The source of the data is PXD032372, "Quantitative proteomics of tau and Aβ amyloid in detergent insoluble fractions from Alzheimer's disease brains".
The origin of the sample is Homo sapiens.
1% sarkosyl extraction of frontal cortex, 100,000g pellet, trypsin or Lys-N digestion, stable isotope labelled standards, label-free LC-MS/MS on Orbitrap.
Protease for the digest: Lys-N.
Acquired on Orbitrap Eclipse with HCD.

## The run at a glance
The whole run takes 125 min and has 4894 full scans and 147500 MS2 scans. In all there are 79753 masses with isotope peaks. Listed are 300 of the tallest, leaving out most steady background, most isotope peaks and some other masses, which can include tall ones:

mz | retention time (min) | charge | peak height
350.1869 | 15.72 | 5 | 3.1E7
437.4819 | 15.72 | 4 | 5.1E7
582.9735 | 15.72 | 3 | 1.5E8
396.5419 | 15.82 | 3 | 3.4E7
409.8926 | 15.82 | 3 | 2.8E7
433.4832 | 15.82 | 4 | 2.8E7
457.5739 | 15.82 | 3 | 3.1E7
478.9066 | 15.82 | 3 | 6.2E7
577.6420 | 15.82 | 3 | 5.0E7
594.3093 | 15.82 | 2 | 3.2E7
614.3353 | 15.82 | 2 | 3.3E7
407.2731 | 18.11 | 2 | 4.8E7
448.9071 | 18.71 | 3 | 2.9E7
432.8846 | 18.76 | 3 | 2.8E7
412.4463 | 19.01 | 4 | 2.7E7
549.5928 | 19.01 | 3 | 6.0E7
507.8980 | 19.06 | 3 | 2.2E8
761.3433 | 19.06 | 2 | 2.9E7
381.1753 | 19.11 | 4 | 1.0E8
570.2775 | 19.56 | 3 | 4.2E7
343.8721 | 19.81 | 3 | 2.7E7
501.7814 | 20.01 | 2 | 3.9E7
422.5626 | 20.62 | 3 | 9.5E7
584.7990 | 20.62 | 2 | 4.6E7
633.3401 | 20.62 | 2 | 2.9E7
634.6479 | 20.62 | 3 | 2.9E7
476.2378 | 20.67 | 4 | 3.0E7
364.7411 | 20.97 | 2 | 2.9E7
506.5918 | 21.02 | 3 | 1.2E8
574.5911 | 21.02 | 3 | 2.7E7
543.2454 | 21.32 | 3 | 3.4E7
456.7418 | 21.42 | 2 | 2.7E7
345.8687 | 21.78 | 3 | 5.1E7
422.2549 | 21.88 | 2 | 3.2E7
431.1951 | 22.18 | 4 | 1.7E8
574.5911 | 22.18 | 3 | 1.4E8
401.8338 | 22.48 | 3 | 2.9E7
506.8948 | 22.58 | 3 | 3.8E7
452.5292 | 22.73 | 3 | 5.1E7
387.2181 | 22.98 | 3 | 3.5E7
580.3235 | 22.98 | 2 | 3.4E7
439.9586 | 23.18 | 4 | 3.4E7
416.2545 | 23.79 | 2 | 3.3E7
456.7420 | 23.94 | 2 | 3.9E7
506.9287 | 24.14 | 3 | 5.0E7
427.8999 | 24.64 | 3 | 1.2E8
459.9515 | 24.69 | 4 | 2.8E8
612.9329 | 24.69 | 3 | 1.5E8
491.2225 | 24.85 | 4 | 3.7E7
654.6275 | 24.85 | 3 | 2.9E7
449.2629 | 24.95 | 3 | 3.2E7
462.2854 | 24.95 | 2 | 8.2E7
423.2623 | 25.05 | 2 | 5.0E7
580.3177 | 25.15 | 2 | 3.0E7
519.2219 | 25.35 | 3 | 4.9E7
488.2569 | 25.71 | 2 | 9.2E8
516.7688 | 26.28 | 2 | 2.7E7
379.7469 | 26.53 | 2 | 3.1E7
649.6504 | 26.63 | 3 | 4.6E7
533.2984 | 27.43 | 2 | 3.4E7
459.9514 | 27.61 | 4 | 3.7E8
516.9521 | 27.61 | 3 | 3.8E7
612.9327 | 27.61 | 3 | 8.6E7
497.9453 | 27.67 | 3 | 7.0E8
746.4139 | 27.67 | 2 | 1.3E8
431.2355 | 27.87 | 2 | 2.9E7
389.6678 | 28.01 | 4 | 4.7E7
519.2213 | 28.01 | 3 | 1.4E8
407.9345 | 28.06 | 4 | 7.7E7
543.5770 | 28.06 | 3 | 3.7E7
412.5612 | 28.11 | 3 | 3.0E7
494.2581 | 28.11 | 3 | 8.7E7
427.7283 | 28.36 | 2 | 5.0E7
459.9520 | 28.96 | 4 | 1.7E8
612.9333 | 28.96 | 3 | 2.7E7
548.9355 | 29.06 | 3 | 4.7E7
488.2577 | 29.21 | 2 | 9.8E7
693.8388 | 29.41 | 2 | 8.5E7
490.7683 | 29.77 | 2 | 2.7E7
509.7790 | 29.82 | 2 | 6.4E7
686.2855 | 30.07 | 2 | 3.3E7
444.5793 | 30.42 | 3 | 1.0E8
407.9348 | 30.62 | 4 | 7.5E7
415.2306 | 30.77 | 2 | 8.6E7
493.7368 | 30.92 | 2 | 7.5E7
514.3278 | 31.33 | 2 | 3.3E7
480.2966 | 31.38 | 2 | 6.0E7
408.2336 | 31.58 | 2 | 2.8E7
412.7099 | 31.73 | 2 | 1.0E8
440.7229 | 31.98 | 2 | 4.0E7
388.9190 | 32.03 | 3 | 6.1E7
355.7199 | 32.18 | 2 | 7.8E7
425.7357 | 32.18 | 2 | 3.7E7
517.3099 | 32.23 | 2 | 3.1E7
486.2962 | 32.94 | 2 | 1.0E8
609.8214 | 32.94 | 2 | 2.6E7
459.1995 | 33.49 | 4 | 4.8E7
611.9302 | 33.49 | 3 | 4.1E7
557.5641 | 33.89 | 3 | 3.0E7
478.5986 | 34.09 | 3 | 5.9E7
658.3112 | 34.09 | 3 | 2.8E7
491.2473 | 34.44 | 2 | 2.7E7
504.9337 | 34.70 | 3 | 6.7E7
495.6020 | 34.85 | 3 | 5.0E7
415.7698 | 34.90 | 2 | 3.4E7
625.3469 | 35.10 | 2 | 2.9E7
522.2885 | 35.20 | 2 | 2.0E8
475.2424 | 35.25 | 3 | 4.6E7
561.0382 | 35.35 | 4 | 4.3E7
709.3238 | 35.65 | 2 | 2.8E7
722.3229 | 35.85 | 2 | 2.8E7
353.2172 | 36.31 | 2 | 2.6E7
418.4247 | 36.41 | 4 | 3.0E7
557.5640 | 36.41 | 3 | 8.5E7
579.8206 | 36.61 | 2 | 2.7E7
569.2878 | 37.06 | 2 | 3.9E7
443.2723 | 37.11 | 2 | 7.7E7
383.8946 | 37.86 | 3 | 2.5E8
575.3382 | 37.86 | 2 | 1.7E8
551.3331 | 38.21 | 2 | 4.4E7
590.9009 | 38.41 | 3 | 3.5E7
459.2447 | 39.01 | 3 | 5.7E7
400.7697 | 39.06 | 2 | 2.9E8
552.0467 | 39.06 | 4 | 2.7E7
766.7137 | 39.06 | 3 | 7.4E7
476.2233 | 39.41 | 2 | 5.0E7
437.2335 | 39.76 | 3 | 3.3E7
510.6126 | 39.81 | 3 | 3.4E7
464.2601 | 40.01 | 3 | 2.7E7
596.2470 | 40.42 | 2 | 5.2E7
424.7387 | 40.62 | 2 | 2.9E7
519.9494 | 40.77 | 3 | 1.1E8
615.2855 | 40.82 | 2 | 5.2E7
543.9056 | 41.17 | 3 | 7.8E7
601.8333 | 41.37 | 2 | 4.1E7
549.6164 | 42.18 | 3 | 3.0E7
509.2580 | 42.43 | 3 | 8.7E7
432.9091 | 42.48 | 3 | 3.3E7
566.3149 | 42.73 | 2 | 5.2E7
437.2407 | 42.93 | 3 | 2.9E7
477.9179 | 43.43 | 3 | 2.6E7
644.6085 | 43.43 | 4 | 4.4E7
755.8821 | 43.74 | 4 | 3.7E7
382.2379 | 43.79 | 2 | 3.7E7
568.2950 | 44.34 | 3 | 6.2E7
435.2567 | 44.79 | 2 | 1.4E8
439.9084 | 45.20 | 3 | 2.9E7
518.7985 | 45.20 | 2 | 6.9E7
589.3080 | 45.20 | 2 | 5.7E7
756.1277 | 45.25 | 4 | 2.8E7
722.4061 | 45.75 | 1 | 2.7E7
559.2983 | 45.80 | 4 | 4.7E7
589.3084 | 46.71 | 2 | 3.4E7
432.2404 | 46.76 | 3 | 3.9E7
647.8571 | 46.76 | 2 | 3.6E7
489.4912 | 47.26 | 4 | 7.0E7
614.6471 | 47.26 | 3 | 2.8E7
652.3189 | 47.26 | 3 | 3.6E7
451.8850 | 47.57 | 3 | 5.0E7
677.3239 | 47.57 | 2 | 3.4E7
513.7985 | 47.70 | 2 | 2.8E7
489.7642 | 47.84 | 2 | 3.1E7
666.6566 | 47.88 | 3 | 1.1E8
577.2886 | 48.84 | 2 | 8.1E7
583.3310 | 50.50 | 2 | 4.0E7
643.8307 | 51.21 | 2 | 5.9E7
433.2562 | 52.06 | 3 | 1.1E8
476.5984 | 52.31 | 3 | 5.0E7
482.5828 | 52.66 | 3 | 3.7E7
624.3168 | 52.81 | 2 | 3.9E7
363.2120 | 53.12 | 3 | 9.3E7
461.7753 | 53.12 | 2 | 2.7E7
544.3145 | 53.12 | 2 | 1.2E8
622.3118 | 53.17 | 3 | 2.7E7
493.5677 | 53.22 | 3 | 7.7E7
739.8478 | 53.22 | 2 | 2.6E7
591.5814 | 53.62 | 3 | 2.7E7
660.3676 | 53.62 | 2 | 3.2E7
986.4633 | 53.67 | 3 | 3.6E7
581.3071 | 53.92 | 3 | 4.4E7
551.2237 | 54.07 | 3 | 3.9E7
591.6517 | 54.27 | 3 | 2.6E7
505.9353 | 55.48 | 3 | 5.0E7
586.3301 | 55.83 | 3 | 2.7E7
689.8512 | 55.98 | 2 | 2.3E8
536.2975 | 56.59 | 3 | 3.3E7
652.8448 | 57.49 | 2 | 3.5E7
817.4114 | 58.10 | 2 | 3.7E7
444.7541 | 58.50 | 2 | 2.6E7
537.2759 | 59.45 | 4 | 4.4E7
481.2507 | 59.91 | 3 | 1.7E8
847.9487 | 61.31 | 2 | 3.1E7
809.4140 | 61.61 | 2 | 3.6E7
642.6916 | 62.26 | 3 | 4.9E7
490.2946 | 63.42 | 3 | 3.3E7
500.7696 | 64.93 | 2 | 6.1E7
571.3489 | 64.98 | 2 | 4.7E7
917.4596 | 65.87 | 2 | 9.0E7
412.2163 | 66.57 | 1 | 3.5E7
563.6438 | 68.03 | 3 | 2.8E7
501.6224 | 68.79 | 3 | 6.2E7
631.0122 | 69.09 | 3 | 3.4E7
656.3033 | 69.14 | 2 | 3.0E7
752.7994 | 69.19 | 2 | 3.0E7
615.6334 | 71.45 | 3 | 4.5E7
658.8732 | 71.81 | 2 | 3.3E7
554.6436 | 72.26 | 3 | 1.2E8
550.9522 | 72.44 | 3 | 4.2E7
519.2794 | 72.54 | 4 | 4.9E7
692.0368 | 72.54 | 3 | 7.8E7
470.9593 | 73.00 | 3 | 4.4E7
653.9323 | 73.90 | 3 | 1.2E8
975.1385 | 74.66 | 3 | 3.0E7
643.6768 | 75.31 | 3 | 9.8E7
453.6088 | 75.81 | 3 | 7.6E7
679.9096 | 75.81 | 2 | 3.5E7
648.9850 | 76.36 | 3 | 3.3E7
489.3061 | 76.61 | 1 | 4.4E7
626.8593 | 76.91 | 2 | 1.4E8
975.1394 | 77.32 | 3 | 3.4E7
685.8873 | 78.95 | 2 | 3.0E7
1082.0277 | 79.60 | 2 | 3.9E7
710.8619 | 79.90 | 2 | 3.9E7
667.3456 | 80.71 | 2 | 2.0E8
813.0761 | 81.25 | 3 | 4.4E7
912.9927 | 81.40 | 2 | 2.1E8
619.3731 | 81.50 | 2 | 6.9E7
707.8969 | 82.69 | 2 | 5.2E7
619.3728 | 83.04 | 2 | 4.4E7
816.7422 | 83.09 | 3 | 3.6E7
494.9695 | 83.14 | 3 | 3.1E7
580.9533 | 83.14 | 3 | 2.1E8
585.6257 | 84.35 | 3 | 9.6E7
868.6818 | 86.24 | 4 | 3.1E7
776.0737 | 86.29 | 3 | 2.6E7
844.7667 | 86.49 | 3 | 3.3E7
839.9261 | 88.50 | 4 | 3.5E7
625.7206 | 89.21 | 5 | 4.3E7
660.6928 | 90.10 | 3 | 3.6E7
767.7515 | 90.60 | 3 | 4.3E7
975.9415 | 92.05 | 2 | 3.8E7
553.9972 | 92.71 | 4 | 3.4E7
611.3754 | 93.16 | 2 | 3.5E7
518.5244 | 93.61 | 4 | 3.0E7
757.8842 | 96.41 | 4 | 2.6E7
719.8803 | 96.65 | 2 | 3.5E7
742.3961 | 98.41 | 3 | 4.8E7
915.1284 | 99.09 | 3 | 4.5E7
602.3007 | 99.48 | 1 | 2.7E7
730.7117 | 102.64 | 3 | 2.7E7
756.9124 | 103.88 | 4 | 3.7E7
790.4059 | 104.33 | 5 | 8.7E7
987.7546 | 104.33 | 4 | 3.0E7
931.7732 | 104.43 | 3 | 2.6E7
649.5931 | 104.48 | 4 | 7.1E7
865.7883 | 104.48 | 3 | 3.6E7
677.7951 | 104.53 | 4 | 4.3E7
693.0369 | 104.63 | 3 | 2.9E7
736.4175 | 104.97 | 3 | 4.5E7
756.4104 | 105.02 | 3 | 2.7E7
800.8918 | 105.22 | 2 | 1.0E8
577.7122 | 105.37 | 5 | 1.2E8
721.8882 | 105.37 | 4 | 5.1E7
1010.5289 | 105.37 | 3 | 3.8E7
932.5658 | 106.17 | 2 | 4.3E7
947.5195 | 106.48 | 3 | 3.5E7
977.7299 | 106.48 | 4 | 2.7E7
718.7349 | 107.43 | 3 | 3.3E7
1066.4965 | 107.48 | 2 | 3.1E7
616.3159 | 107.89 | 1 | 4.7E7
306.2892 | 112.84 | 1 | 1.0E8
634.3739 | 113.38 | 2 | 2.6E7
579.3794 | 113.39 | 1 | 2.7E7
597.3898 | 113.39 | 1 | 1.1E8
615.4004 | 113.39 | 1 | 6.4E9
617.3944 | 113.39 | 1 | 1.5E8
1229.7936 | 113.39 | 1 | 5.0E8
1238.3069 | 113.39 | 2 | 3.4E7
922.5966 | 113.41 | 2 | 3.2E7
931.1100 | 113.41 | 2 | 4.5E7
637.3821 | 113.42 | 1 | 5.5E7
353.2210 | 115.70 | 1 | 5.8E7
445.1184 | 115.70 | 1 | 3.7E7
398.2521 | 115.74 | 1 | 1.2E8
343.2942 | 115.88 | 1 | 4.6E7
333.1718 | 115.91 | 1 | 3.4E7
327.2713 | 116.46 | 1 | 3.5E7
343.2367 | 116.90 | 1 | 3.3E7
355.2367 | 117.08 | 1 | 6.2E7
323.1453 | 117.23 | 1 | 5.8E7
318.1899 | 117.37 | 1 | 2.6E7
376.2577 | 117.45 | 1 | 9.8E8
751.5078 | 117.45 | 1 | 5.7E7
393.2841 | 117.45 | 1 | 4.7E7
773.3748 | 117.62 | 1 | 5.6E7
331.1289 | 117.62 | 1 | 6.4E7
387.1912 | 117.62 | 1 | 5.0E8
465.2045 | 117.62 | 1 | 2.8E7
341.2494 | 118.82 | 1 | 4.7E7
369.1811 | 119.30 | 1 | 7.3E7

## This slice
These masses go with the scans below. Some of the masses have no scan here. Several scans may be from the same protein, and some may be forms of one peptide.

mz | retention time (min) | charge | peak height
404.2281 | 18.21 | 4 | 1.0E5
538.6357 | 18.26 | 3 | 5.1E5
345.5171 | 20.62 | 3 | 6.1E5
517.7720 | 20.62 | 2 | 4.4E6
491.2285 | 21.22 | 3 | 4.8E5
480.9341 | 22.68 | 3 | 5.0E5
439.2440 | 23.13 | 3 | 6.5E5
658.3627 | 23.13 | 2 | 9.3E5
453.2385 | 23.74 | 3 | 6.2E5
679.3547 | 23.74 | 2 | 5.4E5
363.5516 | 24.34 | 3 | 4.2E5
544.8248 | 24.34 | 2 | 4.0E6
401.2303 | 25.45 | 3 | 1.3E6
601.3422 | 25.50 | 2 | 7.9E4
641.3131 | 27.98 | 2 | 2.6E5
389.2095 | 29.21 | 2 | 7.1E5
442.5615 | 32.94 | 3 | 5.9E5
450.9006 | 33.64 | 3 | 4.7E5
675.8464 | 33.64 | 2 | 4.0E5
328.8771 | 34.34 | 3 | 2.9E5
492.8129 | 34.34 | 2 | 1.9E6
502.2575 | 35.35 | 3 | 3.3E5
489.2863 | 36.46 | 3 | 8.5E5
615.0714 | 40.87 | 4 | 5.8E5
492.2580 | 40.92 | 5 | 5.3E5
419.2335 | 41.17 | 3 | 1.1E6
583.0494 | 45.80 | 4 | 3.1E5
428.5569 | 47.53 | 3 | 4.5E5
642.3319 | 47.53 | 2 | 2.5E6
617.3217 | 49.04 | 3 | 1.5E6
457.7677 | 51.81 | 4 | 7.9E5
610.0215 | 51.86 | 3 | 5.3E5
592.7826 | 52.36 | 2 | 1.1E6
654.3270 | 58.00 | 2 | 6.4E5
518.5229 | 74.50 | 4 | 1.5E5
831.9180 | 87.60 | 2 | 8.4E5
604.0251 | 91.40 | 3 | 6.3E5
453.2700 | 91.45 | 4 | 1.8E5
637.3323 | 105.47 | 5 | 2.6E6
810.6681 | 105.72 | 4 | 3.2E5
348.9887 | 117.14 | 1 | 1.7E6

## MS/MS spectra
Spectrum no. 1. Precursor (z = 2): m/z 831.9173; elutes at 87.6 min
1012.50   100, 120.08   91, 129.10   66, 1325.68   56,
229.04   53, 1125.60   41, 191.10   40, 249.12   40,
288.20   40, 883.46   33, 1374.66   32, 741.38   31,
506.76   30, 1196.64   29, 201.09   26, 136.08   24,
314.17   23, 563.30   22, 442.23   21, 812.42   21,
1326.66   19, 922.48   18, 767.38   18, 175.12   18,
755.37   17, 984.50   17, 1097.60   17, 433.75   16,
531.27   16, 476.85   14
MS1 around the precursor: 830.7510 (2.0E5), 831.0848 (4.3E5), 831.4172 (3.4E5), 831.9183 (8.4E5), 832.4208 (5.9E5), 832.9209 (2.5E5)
Possible peptides:
  KNQEQLAAELAEFTA [0.99]
Ions assigned: Imm-F (120.08); y2+ (191.10); internal AE (201.09); internal FT (249.12); internal AEL (314.17); b8++ (442.23); b9++ (506.76); b10++ (563.30); b6+ (741.38); b7+ (812.42); b8+ (883.46); b9+ (1012.50); b10+ (1125.60); b11+ (1196.64); b12+ (1325.68)

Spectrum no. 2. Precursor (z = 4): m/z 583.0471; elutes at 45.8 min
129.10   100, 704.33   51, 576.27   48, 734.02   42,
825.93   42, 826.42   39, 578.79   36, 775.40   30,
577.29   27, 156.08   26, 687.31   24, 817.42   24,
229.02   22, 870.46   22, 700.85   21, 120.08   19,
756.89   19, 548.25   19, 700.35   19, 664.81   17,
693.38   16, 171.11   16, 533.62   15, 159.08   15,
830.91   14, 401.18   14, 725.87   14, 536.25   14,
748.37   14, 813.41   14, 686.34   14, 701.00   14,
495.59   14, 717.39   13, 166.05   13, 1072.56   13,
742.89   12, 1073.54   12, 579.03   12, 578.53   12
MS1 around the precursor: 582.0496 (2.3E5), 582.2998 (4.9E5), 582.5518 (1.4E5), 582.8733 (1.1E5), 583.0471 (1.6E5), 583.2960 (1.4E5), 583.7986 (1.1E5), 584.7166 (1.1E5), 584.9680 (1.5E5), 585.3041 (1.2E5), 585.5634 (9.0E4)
Possible peptides:
  KERQEAEEAKEALLQASRDQ [0.90]
Ions assigned: y3-NH3+ (401.18); b9++ (536.25); y5+ (576.27); prec-H2O++++ (578.53); prec-NH3++++ (578.79); b11++ (664.81); y6-H2O+ (686.34); y6-NH3+ (687.31); b12++ (700.35); b12++ M+1 (700.85); y6+ (704.33); b13-NH3++ (748.37); b13++ (756.89); b14++ (813.41); y7+ (817.42)

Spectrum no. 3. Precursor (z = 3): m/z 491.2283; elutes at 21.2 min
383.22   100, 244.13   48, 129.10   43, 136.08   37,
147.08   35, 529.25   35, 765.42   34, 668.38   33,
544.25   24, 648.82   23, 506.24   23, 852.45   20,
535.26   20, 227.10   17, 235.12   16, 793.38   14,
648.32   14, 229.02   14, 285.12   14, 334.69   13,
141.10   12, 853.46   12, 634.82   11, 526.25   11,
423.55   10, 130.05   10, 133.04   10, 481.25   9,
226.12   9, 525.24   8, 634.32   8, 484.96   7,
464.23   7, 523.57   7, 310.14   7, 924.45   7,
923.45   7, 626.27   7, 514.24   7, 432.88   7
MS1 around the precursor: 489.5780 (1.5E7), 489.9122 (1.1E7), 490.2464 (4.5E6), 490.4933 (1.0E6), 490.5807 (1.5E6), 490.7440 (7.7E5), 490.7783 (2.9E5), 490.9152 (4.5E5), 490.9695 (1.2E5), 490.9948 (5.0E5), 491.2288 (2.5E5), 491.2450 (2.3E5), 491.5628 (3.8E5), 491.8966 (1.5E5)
Possible peptides:
  KNTHC[Carbamidomethyl]SSLPHYQ [0.90]
Ions assigned: y1-NH3+ (130.05); Imm-C(cam) (133.04); Imm-Y (136.08); y1+ (147.08); b2-NH3+ (226.12); y2+ (310.14); b4-NH3+ (464.23); b4+ (481.25); y4+ (544.25)

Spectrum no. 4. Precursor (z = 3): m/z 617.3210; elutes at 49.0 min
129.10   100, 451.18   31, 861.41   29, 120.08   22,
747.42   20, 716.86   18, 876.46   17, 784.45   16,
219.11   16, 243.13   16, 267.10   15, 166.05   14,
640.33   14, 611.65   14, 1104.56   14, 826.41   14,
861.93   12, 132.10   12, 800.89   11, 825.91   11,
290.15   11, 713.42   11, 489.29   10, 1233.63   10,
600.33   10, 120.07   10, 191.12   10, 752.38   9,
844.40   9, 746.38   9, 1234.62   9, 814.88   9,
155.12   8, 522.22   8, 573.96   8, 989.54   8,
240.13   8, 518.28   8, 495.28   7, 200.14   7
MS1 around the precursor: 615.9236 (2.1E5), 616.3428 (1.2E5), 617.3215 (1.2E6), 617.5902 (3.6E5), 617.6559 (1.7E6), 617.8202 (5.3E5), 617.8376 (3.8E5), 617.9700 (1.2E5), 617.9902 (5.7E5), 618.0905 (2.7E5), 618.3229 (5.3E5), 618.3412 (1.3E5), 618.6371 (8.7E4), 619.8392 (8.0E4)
Possible peptides:
  KAFAAQEDLEKTKEEL [0.99]
Ions assigned: Imm-F (120.08); y1+ (132.10); internal AF-CO (191.12); b2+ (200.14); internal AF (219.11); y2-H2O+ (243.13); internal AFA (290.15); b5+ (489.29); y8++ (495.28); y4+ (518.28); prec-NH3+++ (611.65); y12++ (716.86); b7+ (746.38); y6+ (747.42); y13++ (752.38); y14++ (825.91); y14++ M+1 (826.41); b8+ (861.41); y7+ (876.46); y8+ (989.54); y9+ (1104.56); y10+ (1233.63)

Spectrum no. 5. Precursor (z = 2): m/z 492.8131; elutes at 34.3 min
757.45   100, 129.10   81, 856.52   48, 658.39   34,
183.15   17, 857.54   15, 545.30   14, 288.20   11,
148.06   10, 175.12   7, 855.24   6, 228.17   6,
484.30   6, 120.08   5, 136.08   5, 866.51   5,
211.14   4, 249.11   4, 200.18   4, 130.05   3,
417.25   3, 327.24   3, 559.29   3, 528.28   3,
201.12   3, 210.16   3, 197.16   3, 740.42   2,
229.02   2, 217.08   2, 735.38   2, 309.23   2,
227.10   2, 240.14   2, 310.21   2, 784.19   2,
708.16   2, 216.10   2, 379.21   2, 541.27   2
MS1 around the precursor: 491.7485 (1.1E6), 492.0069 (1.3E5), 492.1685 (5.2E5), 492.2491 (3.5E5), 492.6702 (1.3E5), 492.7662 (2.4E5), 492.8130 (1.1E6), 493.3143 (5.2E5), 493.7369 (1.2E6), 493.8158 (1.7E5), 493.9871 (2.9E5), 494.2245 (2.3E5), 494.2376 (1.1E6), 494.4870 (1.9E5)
Possible peptides:
  KVVLQELR [0.90]
Ions assigned: y1+ (175.12); a2+ (200.18); b2-H2O+ (210.16); b2-NH3+ (211.14); b2+ (228.17); y2+ (288.20); b3-H2O+ (309.23); b3-NH3+ (310.21); b3+ (327.24); y3+ (417.25); prec-NH3++ (484.30); y4-NH3+ (528.28); y4+ (545.30); y5+ (658.39); y6-NH3+ (740.42); y6+ (757.45); y7+ (856.52)

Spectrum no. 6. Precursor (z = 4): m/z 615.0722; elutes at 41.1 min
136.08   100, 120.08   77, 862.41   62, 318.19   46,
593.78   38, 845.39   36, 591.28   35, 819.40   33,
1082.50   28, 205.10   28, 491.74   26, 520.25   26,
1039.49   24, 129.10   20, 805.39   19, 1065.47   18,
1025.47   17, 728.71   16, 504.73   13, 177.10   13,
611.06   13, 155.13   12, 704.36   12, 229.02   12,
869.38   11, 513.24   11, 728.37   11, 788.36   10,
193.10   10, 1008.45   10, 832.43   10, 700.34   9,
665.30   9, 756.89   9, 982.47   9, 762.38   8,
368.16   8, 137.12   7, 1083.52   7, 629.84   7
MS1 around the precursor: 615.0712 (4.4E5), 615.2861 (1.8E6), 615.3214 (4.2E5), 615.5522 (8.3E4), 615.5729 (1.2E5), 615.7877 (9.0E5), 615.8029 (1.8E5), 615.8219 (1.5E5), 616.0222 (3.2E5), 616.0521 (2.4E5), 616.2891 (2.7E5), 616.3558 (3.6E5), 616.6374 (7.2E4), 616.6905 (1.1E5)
Relative to scan 2, the neutral mass is about 128.10 Da heavier. Recurring here: that scan's b12++ and b13++. Moved by the same mass: that scan's y5+ to 704.36 (y6+ here), y6+ to 832.43 (y7+ here).
Possible peptides:
  KERQEAEEAKEALLQASRDQK [0.90]
Ions assigned: y1-H2O+ (129.10); b8-H2O++ (491.74); y11++ (629.84); b12++ (700.34); y6+ (704.36); b19+++ (728.37); b19+++ M+1 (728.71); b13++ (756.89); y7+ (832.43); b8-H2O+ (982.47)

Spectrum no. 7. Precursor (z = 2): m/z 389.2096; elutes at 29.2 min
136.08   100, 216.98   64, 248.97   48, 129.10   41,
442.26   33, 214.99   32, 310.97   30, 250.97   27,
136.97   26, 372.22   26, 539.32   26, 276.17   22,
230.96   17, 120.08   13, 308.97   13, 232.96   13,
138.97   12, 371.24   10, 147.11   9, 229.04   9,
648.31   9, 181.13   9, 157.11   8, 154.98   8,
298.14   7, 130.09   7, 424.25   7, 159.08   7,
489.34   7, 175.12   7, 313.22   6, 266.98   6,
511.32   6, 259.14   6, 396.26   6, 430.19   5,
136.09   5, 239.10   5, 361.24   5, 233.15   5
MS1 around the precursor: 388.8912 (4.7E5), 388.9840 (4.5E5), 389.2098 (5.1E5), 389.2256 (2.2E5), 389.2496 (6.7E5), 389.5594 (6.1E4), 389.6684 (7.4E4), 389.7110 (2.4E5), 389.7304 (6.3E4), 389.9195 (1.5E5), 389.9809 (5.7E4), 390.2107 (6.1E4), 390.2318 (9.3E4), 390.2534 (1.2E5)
Possible peptides:
  KLAEPYG [0.75]
  something else [0.25]
Ions assigned: Imm-Y (136.08); y2+ (239.10); internal AEP (298.14); b3+ (313.22); b4-H2O+ (424.25); b4+ (442.26); a5+ (511.32); b5+ (539.32)

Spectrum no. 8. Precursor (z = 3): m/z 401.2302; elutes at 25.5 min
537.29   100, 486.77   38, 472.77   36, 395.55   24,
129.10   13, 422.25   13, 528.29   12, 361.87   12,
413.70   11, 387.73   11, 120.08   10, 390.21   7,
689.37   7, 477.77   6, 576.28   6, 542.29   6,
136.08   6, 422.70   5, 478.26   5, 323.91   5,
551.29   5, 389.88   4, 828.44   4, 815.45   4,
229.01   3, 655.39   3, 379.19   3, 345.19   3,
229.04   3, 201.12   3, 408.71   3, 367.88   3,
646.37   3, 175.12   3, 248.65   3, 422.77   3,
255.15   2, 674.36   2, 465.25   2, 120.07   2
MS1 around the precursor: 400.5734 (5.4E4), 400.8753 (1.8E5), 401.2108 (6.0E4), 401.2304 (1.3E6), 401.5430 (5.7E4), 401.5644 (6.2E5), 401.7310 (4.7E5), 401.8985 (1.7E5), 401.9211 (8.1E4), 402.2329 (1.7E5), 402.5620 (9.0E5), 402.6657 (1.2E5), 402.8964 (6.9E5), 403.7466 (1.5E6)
Possible peptides:
  KEVRIWNRT [0.99]
Ions assigned: y1+ (120.07); b4-NH3++ (248.65); y5++ (345.19); y3+ (390.21); prec-NH3+++ (395.55); y7++ (472.77); y8-H2O++ (528.29); y8++ (537.29); y4+ (576.28); y5+ (689.37); y6-NH3+ (828.44)

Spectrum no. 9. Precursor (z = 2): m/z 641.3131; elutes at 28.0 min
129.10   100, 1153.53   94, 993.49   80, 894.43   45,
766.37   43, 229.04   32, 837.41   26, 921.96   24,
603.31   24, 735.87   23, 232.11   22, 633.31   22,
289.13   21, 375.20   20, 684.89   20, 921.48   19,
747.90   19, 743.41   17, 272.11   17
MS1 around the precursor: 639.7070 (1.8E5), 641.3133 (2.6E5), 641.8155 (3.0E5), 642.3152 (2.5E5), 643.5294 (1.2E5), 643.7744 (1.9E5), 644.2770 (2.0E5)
Possible peptides:
  KC[Carbamidomethyl]VQYLDRAE [0.99]
Ions assigned: b2-NH3+ (272.11); b2+ (289.13); y3+ (375.20); y5+ (603.31); y6+ (766.37); y7+ (894.43); y8+ (993.49); y9+ (1153.53)

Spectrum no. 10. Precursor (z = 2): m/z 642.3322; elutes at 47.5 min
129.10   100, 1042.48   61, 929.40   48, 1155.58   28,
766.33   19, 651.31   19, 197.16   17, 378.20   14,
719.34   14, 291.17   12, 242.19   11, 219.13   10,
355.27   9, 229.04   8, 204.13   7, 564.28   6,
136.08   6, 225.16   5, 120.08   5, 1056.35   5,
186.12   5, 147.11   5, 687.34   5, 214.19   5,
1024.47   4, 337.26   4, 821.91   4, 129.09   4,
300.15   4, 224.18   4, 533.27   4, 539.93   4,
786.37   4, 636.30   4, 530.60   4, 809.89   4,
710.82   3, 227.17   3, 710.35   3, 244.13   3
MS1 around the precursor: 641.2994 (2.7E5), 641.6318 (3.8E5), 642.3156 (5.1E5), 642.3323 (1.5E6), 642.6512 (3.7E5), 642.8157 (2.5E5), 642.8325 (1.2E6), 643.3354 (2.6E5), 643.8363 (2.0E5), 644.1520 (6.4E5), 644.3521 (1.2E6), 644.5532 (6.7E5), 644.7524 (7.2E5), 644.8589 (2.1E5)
Possible peptides:
  KLIYDSWSSGK [0.99]
Ions assigned: y1-H2O+ (129.10); Imm-Y (136.08); y1+ (147.11); y2-H2O+ (186.12); y2+ (204.13); a2+ (214.19); b2-H2O+ (224.18); b2-NH3+ (225.16); internal LI (227.17); b2+ (242.19); y3+ (291.17); b3-H2O+ (337.26); b3+ (355.27); y4+ (378.20); y5+ (564.28); y6+ (651.31); y7+ (766.33); y8+ (929.40); y9-H2O+ (1024.47); y9+ (1042.48); y10+ (1155.58)

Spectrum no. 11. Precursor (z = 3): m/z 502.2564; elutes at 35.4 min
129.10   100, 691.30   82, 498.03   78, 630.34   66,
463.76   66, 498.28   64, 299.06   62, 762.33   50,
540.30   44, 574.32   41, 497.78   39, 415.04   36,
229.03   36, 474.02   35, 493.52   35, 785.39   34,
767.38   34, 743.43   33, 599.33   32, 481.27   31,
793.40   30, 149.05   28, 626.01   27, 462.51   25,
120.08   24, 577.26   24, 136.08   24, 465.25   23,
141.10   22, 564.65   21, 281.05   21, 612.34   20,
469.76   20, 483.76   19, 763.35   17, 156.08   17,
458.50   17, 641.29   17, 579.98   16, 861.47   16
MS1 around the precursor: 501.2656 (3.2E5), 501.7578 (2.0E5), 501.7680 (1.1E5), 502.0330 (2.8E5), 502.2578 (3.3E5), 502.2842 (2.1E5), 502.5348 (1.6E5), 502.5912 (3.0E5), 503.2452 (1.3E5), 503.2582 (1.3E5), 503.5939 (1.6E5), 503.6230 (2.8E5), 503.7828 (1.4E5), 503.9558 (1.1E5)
Possible peptides:
  KALTSELANARDES [0.90]
Ions assigned: y5+ (577.26); b6-H2O+ (612.34); b6+ (630.34); y6+ (691.30); b7+ (743.43); y7+ (762.33)

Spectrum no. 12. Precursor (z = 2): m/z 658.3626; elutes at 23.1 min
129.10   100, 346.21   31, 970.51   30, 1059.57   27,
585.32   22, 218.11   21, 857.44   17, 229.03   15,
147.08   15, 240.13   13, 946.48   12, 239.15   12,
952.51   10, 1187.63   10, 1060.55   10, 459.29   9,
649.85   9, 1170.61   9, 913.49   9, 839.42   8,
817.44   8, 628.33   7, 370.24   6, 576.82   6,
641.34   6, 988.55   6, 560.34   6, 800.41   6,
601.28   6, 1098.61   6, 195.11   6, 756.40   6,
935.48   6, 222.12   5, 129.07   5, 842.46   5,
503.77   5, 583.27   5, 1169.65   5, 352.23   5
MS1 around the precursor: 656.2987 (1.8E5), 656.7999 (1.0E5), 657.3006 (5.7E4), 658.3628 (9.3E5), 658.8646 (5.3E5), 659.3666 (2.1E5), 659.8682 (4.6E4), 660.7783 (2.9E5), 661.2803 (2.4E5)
Possible peptides:
  KQIEEQTIKAQ [0.99]
Ions assigned: y1-H2O+ (129.07); y1+ (147.08); y2+ (218.11); b2-H2O+ (239.15); b2-NH3+ (240.13); y3+ (346.21); b3-H2O+ (352.23); b3+ (370.24); y4+ (459.29); y5+ (560.34); b10-NH3++ (576.82); b10++ (585.32); b5+ (628.33); prec-NH3++ (649.85); b6+ (756.40); y7-NH3+ (800.41); y7+ (817.44); b7-H2O+ (839.42); b7+ (857.44); y8+ (946.48); b8-H2O+ (952.51); b8+ (970.51); y9+ (1059.57); b9+ (1098.61); b10+ (1169.65); y10-NH3+ (1170.61); y10+ (1187.63)

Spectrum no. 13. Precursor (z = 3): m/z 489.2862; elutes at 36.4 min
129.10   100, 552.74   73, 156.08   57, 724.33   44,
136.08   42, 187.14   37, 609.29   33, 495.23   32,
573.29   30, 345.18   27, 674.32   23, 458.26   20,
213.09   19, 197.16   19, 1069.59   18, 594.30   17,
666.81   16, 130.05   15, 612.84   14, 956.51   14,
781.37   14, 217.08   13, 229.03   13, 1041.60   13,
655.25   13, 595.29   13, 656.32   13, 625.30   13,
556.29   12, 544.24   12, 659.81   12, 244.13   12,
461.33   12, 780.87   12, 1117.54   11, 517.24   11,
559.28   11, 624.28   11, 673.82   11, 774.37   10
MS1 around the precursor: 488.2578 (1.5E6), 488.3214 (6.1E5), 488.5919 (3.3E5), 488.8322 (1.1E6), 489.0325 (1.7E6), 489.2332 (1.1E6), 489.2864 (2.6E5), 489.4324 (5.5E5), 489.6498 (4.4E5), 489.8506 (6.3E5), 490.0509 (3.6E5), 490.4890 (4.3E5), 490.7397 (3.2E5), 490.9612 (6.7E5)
Possible peptides:
  KILTTEGRNALIH [0.90]
Ions assigned: y1+ (156.08); y10++ (556.29); y11++ (612.84)

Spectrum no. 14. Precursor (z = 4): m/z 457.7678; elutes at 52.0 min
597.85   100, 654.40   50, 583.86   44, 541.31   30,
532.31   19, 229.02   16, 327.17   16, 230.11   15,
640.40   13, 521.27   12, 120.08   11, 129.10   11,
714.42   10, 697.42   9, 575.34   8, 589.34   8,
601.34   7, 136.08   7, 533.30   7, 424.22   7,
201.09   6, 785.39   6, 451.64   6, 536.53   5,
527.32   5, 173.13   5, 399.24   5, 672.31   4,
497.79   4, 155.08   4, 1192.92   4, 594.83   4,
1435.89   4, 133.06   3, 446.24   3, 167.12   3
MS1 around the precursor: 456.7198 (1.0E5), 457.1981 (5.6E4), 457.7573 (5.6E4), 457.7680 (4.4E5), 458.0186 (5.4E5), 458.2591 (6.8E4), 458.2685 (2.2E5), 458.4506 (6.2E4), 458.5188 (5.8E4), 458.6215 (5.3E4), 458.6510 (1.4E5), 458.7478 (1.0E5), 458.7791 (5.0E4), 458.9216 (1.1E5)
Possible peptides:
  KPRTARGGGLSLLPPPPGG [0.90]
Ions assigned: y2+ (133.06); internal PG (155.08); y3+ (230.11); y4+ (327.17); y5+ (424.22); internal PPPPG (446.24); y6+ (521.27); b11-H2O++ (532.31); b11++ (541.31); b12-NH3++ (589.34); b12++ (597.85); b13++ (654.40)

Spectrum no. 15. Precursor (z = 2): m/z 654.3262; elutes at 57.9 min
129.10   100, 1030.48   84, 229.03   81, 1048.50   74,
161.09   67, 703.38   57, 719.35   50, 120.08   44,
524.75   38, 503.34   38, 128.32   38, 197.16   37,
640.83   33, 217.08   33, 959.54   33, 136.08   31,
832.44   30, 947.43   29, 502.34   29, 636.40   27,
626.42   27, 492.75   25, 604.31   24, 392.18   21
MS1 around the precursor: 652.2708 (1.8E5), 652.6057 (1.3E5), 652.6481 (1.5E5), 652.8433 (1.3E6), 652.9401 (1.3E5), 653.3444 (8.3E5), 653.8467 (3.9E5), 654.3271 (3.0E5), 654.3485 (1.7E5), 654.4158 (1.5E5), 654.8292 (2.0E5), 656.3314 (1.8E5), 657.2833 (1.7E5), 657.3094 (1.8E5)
Possible peptides:
  KSLGM[Oxidation]AVEDTVAA [0.99]
Ions assigned: y2+ (161.09); b10++ (524.75); b6+ (604.31); b7+ (703.38); b8+ (832.44); b9+ (947.43); b10-H2O+ (1030.48); b10+ (1048.50)

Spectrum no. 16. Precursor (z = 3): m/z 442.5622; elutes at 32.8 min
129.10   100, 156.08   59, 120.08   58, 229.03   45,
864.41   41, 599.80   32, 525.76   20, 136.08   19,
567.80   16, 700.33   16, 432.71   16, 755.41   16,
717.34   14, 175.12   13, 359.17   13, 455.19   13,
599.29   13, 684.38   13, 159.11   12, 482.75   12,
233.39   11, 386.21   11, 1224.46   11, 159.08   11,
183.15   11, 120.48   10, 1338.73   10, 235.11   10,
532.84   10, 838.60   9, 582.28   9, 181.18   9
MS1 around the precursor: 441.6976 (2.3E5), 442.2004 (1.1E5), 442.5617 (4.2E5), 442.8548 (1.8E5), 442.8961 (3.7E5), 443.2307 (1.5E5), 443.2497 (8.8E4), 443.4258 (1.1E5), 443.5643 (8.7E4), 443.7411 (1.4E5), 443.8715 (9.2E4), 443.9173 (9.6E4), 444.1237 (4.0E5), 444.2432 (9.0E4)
Possible peptides:
  KFSVFYRNQH [0.99]
Ions assigned: Imm-F (120.08); Imm-Y (136.08); y1+ (156.08); internal FS (235.11); y5++ (359.17); y6++ (432.71); y8++ (525.76); y9++ (599.29); y5+ (717.34); y6+ (864.41)

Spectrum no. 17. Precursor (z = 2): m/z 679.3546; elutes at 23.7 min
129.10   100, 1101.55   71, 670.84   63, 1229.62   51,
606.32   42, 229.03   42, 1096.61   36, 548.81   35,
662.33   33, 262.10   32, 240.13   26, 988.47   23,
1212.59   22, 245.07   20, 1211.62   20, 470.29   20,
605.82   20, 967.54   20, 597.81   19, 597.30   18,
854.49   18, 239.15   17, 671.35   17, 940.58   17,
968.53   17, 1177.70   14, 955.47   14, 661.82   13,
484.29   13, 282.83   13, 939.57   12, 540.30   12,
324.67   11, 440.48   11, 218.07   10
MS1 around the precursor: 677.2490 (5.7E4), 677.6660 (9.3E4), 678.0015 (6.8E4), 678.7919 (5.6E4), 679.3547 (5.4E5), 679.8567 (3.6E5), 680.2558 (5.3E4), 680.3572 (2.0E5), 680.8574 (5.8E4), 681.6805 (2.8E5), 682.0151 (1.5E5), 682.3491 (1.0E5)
Possible peptides:
  KQLERAQLENE [0.99]
Ions assigned: b2-H2O+ (239.15); b2-NH3+ (240.13); y2-NH3+ (245.07); y2+ (262.10); b8++ (484.29); b9-NH3++ (540.30); b9++ (548.81); b10++ (605.82); prec-NH3++ (670.84); b7+ (854.49); y8+ (988.47); b9+ (1096.61); y9+ (1101.55); y10-H2O+ (1211.62); y10-NH3+ (1212.59); y10+ (1229.62)

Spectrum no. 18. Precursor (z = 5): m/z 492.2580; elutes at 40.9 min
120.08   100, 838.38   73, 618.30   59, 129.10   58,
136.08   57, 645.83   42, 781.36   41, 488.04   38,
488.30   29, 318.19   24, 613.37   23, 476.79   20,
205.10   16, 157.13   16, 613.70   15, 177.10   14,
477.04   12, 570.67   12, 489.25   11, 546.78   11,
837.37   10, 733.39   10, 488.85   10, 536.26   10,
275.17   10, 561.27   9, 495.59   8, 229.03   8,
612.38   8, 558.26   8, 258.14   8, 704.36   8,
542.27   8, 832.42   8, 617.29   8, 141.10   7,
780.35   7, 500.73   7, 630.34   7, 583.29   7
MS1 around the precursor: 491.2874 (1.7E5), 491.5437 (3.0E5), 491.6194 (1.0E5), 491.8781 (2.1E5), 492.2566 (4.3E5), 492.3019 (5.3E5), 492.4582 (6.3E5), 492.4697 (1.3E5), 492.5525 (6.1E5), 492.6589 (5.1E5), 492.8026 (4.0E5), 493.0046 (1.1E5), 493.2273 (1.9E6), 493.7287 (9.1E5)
Against scan 2, the neutral mass is about 128.09 Da heavier. The peaks in common include scan 2's b9++. Moved by the same mass: scan 2's y5+ to 704.36 (y6+ here), y6+ to 832.42 (y7+ here).
Possible peptides:
  KERQEAEEAKEALLQASRDQK [0.90]
Ions assigned: y1-H2O+ (129.10); b2+ (258.14); y2+ (275.17); prec-NH3^5 (488.85); b8++ (500.73); b9++ (536.26); y6+ (704.36); y7+ (832.42)

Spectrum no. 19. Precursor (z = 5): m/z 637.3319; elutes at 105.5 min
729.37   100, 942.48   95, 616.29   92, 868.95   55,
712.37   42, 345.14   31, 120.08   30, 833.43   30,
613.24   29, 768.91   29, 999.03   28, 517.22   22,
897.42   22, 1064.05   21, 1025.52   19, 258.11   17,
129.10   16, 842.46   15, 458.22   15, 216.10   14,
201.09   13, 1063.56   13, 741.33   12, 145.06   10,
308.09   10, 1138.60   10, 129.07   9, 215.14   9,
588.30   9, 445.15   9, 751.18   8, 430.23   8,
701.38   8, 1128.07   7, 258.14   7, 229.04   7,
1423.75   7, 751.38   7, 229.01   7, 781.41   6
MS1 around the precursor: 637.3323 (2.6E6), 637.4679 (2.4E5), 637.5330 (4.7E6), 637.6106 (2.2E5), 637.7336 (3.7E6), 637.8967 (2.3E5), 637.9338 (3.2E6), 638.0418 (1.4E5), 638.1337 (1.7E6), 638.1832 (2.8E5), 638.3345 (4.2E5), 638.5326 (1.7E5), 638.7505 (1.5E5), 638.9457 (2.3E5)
Possible peptides:
  KESGDVLLSGAEIFAELGEVIKGVKPAHC[Carbamidomethyl]E [0.99]
Ions assigned: Imm-F (120.08); internal GA (129.07); internal SG (145.06); internal AE (201.09); internal SGA (216.10); internal GAE (258.11); b2+ (258.14); y2+ (308.09); internal SGAE (345.14); y3+ (445.15); b5+ (517.22); a6+ (588.30); y5+ (613.24); b6+ (616.29); a7+ (701.38); y13++ (712.37); b7+ (729.37); y6+ (741.33); y14++ (768.91); y15++ (833.43); b8+ (842.46); y16++ (868.95); y8+ (897.42); y17++ (942.48); y18++ (999.03); y9+ (1025.52); y10+ (1138.60)

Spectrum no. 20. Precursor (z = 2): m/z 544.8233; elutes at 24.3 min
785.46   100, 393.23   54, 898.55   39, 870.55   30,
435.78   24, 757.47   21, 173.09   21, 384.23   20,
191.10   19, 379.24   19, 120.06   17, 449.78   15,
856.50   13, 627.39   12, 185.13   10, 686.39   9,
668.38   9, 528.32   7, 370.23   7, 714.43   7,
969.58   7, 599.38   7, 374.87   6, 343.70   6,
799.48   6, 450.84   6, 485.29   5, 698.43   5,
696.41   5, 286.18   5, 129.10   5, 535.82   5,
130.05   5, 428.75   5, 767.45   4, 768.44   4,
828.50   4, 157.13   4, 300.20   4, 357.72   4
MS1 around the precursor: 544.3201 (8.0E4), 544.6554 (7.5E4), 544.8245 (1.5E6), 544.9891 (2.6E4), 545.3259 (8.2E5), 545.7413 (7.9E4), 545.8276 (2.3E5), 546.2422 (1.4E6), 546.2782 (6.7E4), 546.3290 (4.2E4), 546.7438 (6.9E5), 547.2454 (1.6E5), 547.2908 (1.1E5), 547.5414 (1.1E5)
Possible peptides:
  KRTAAVSAIAT [0.99]
Ions assigned: y1+ (120.06); internal AI-CO (157.13); y2-H2O+ (173.09); internal AI (185.13); y2+ (191.10); y3-H2O+ (286.18); b7++ (357.72); b8-H2O++ (384.23); b8++ (393.23); b9++ (449.78); b10++ (485.29); b5+ (528.32); prec-H2O++ (535.82); b6+ (627.39); b7-H2O+ (696.41); b7+ (714.43); a8+ (757.47); b8-H2O+ (767.45); b8-NH3+ (768.44); b8+ (785.46); a9+ (870.55); b9+ (898.55); b10+ (969.58)

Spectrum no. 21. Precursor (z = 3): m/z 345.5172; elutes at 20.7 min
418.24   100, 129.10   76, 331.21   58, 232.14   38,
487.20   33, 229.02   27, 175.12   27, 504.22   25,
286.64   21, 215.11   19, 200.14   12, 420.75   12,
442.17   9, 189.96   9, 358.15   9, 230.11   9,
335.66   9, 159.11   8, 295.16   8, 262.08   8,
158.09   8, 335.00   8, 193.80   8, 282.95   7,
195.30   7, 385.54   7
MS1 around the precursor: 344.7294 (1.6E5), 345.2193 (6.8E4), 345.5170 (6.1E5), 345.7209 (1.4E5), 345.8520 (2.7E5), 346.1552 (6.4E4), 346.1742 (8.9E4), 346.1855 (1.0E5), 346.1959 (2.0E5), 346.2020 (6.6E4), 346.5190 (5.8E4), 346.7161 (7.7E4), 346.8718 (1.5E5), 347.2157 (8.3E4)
Possible peptides:
  KTC[Carbamidomethyl]NISVGR [0.99]
Ions assigned: y1-NH3+ (158.09); y1+ (175.12); y2-NH3+ (215.11); y2+ (232.14); internal TC[Carbamidomethyl] (262.08); y3+ (331.21); y4+ (418.24); b4-NH3+ (487.20); b4+ (504.22)

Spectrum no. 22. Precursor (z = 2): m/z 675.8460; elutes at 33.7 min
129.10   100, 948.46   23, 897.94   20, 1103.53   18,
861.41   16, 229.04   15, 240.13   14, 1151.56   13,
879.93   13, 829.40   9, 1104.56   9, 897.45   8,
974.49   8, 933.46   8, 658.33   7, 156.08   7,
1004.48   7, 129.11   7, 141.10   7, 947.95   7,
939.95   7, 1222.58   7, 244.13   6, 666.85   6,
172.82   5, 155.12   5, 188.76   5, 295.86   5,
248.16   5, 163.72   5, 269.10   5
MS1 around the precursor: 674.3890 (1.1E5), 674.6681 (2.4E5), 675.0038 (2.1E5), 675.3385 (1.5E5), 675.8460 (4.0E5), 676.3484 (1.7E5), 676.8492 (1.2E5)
Possible peptides:
  KAFAAQEDLEKT [0.99]
Ions assigned: y2+ (248.16); prec-H2O++ (666.85); b8+ (861.41); y8+ (933.46); b9+ (974.49); y9+ (1004.48); b10+ (1103.53); y10+ (1151.56); y11+ (1222.58)

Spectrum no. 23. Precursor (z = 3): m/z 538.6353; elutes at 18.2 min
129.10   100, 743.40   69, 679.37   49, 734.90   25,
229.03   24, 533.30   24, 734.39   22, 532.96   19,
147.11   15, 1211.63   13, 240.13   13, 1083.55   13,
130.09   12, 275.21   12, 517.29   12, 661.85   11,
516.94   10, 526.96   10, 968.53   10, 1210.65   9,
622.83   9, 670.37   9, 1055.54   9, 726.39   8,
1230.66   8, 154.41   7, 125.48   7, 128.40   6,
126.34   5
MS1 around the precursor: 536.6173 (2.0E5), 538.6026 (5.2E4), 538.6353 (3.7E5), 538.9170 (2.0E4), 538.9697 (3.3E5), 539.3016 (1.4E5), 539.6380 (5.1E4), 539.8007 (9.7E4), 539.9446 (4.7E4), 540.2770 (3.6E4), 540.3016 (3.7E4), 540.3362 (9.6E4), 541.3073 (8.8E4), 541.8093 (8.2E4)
Possible peptides:
  KQLERAQLENEKK [0.99]
Ions assigned: y1-H2O+ (129.10); y1-NH3+ (130.09); y1+ (147.11); b2-NH3+ (240.13); y2+ (275.21); prec-NH3+++ (532.96); prec-NH3+++ M+1 (533.30); y10++ (622.83); b11-NH3++ (661.85); y11-H2O++ (670.37); y11++ (679.37); b12++ (734.39); y12-NH3++ (734.90); y12++ (743.40); b10+ (1210.65)

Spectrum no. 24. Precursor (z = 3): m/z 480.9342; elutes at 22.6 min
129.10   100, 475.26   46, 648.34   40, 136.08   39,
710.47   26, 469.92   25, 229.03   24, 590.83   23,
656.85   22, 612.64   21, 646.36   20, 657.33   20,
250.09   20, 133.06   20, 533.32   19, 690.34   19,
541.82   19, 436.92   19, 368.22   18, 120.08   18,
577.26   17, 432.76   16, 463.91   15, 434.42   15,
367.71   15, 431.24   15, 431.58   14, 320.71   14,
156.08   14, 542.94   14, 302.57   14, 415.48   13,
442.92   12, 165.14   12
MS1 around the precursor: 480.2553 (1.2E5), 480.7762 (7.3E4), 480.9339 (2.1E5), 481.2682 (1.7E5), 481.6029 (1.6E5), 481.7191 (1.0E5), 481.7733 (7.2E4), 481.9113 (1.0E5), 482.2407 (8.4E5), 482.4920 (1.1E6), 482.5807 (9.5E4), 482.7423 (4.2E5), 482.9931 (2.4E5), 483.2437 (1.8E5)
Possible peptides:
  KQRLPQLNSKDN [0.90]
Ions assigned: b2-H2O++ (120.08); y1+ (133.06); b6-NH3++ (367.71); prec-NH3+++ (475.26); b9++ (533.32); y5+ (577.26); b11-NH3++ (646.36); y11-NH3++ (648.34); y11++ (656.85); y6+ (690.34)

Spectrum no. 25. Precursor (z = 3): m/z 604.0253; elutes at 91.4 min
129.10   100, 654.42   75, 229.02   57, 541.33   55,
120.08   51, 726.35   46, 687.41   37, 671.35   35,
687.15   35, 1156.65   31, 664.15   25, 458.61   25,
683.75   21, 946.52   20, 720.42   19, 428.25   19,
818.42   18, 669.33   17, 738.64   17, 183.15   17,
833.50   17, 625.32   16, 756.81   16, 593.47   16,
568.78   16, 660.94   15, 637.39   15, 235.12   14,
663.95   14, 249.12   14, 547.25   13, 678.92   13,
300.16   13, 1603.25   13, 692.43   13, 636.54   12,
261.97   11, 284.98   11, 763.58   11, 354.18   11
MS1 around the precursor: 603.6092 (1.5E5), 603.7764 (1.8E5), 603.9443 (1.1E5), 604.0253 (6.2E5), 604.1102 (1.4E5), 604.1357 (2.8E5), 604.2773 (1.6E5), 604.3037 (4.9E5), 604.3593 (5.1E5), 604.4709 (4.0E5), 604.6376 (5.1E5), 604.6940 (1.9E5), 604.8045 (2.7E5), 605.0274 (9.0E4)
Possible peptides:
  KEAVILPIKFPHLFTG [0.90]
Ions assigned: Imm-F (120.08); internal EAV (300.16); b4+ (428.25); b5+ (541.33); b6-NH3+ (637.39); b6+ (654.42); y6+ (671.35); b12++ (687.41); internal PIKFPH (720.42); y7+ (818.42); y8+ (946.52); y10+ (1156.65)

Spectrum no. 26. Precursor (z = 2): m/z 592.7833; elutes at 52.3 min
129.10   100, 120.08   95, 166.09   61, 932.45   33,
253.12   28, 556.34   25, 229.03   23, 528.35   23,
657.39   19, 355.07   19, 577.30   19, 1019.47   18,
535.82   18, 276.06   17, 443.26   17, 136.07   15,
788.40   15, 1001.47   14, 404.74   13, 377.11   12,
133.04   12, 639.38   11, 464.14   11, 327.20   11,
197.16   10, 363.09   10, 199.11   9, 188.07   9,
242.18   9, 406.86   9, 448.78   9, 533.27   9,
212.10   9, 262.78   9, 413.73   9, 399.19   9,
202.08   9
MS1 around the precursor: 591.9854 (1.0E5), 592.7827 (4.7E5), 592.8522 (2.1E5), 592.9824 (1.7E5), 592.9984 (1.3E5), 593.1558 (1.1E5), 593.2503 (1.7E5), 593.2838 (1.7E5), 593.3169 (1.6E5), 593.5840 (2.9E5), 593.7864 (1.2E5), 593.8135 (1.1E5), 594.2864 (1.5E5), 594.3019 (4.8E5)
Possible peptides:
  KISNITC[Carbamidomethyl]DSF [0.99]
Ions assigned: Imm-F (120.08); Imm-C(cam) (133.04); y1+ (166.09); internal SN (202.08); b2+ (242.18); y2+ (253.12); internal C[Carbamidomethyl]D (276.06); internal C[Carbamidomethyl]DS (363.09); internal TC[Carbamidomethyl]D (377.11); b4+ (443.26); internal TC[Carbamidomethyl]DS (464.14); a5+ (528.35); b5+ (556.34); b6-H2O+ (639.38); b6+ (657.39); b8+ (932.45); b9-H2O+ (1001.47); b9+ (1019.47)

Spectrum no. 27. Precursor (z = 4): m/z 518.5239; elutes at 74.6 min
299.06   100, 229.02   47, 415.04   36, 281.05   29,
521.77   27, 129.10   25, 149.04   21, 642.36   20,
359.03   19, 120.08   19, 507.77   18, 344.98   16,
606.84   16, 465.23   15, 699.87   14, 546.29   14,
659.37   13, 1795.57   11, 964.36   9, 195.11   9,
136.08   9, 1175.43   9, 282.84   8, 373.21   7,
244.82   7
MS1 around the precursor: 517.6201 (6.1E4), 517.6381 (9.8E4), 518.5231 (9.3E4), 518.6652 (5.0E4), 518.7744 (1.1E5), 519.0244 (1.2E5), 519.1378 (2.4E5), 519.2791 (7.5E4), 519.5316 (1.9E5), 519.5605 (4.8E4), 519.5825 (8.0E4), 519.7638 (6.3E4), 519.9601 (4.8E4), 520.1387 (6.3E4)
Possible peptides:
  KGAREENSGLLQELEELR [0.60]
  something else [0.40]
Ions assigned: b3-H2O++ (120.08); b9++ (465.23); b10++ (521.77); y4+ (546.29); y5-NH3+ (642.36); y5+ (659.37)

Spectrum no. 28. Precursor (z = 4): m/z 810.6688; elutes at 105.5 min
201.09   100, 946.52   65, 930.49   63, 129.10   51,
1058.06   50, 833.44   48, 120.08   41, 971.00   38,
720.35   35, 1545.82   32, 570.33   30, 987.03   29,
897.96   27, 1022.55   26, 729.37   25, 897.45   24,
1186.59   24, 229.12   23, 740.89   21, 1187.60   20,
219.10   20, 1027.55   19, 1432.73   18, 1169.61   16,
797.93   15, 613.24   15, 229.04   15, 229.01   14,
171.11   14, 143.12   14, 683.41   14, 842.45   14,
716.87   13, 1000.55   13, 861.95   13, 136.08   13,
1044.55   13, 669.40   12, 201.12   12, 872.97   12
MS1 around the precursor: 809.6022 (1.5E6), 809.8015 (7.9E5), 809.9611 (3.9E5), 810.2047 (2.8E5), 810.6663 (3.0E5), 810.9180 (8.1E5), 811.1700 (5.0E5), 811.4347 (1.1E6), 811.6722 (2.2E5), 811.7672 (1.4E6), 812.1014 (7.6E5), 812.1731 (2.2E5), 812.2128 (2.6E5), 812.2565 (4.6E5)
Possible peptides:
  KESGDVLLSGAEIFAELGEVIKGVK[Carbamidomethyl]PAHC[Carbamidomethyl]E [0.15]
  KESGDVLLSGAEIFAELGEVIK[Carbamidomethyl]GVKPAHC[Carbamidomethyl]E [0.10]
  KESGDVLLSGAEIFAELGE[Carbamidomethyl]VIKGVKPAHC[Carbamidomethyl]E [0.10]
  something else [0.65]
The fragments leave the site open.
Ions assigned, taking the likeliest candidate: Imm-F (120.08); y5+ (613.24); b7+ (729.37); y13++ (740.89); b8+ (842.45); y15++ (861.95); y17++ (971.00); y18++ (1027.55); b12+ (1186.59)

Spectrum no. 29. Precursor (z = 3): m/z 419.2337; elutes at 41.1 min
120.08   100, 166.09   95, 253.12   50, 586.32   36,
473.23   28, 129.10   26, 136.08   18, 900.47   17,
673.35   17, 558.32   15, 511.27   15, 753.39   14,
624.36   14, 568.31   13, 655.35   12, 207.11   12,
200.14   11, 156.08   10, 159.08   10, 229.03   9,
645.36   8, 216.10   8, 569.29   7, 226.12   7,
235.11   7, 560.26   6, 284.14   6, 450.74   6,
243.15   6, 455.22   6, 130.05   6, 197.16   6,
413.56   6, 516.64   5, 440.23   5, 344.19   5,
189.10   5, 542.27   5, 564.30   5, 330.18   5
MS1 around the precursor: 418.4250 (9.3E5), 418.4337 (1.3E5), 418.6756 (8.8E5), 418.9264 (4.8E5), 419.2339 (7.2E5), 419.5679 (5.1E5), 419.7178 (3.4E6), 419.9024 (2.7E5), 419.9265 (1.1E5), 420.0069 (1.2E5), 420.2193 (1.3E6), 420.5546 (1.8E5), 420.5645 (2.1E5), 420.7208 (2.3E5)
Possible peptides:
  KNLFELARQH [0.99]
Ions assigned: Imm-F (120.08); y1+ (156.08); b2-NH3+ (226.12); b2+ (243.15); y2+ (284.14); prec-NH3+++ (413.56); y7++ (450.74); y4+ (511.27); y9++ (564.30); y5+ (624.36); y6+ (753.39); y7+ (900.47)

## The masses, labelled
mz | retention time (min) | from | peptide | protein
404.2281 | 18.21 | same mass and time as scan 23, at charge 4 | KQLERAQLENEKK | RDX
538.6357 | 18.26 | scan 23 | KQLERAQLENEKK | RDX
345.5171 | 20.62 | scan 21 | KTC[Carbamidomethyl]NISVGR | PHYHIPL (or a close relative)
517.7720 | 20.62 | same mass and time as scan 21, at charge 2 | KTC[Carbamidomethyl]NISVGR | PHYHIPL (or a close relative)
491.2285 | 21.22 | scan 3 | KNTHC[Carbamidomethyl]SSLPHYQ | MATR3
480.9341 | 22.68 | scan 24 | KQRLPQLNSKDN | PHYHIPL
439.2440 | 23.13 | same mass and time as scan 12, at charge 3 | KQIEEQTIKAQ | RDX
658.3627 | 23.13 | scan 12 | KQIEEQTIKAQ | RDX
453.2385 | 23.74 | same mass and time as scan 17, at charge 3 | KQLERAQLENE | RDX
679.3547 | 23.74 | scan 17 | KQLERAQLENE | RDX
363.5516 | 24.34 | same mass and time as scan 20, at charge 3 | KRTAAVSAIAT | CRYM
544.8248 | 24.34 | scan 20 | KRTAAVSAIAT | CRYM
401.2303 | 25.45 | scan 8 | KEVRIWNRT | CRYM
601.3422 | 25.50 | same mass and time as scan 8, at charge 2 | KEVRIWNRT | CRYM
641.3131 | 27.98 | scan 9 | KC[Carbamidomethyl]VQYLDRAE | VPS4A
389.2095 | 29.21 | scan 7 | KLAEPYG (uncertain) | MATR3, if the peptide is right
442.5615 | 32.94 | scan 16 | KFSVFYRNQH | PHYHIPL
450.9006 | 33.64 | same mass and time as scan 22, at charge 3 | KAFAAQEDLEKT | RDX
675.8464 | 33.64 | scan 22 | KAFAAQEDLEKT | RDX
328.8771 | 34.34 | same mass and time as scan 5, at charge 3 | KVVLQELR | -
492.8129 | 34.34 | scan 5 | KVVLQELR | -
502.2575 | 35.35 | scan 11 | KALTSELANARDES | MSN
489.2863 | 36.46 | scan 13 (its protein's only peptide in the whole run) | KILTTEGRNALIH | DHX9 (rests on one peptide)
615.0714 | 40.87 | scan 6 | KERQEAEEAKEALLQASRDQK | MSN
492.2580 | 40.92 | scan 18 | KERQEAEEAKEALLQASRDQK | MSN
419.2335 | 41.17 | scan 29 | KNLFELARQH | VPS4A
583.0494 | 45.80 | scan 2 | KERQEAEEAKEALLQASRDQ | MSN
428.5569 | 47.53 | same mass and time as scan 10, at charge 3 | KLIYDSWSSGK | CRYM
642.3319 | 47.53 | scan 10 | KLIYDSWSSGK | CRYM
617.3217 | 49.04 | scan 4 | KAFAAQEDLEKTKEEL | RDX
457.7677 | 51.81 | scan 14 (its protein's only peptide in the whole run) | KPRTARGGGLSLLPPPPGG | NECAP1 (rests on one peptide)
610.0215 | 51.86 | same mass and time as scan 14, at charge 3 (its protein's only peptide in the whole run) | KPRTARGGGLSLLPPPPGG | NECAP1 (rests on one peptide)
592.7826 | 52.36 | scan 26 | KISNITC[Carbamidomethyl]DSF | PHYHIPL
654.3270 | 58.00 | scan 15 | KSLGM[Oxidation]AVEDTVAA | CRYM
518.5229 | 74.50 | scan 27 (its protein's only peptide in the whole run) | KGAREENSGLLQELEELR (uncertain) | CLIP1, if the peptide is right (rests on one peptide)
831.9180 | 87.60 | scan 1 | KNQEQLAAELAEFTA | RDX
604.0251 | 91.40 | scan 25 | KEAVILPIKFPHLFTG | VPS4A (or a close relative)
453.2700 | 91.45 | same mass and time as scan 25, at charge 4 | KEAVILPIKFPHLFTG | VPS4A (or a close relative)
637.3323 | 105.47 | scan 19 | KESGDVLLSGAEIFAELGEVIKGVKPAHC[Carbamidomethyl]E | CRYM
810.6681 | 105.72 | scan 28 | KESGDVLLSGAEIFAELGEVIKGVK[Carbamidomethyl]PAHC[Carbamidomethyl]E (only a guess) | CRYM, if the peptide is right
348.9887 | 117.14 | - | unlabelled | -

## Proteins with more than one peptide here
- Scans 1, 4, 12, 17, 22 and 23: 6 peptides of Radixin (RDX, P35241). These scans cover residues 316-328, 352-362, 412-426 and 448-463 of its 583 residues.
- Scans 2, 6, 11 and 18: 3 peptides of Moesin (MSN, P26038). These scans cover residues 391-411 and 523-536 of its 577 residues.
- Scans 8, 10, 15, 19 and 20: 5 peptides of Ketimine reductase mu-crystallin (CRYM, Q14894). These scans cover residues 118-128, 162-170, 256-285 and 291-314 of its 314 residues. Scan 28 may belong here too.
- Scans 9, 25 and 29: 3 peptides of Vacuolar protein sorting-associated protein 4A (VPS4A, Q9UN37). These scans cover residues 59-68, 140-155 and 210-219 of its 437 residues. 1 of the peptides could also come from a close relative.
- Scans 16, 21, 24 and 26: 4 peptides of Phytanoyl-CoA hydroxylase-interacting protein-like (PHYHIPL, Q96FC7). These scans cover residues 57-66, 182-191, 297-308 and 368-376 of its 376 residues. 1 of the peptides could also come from a close relative.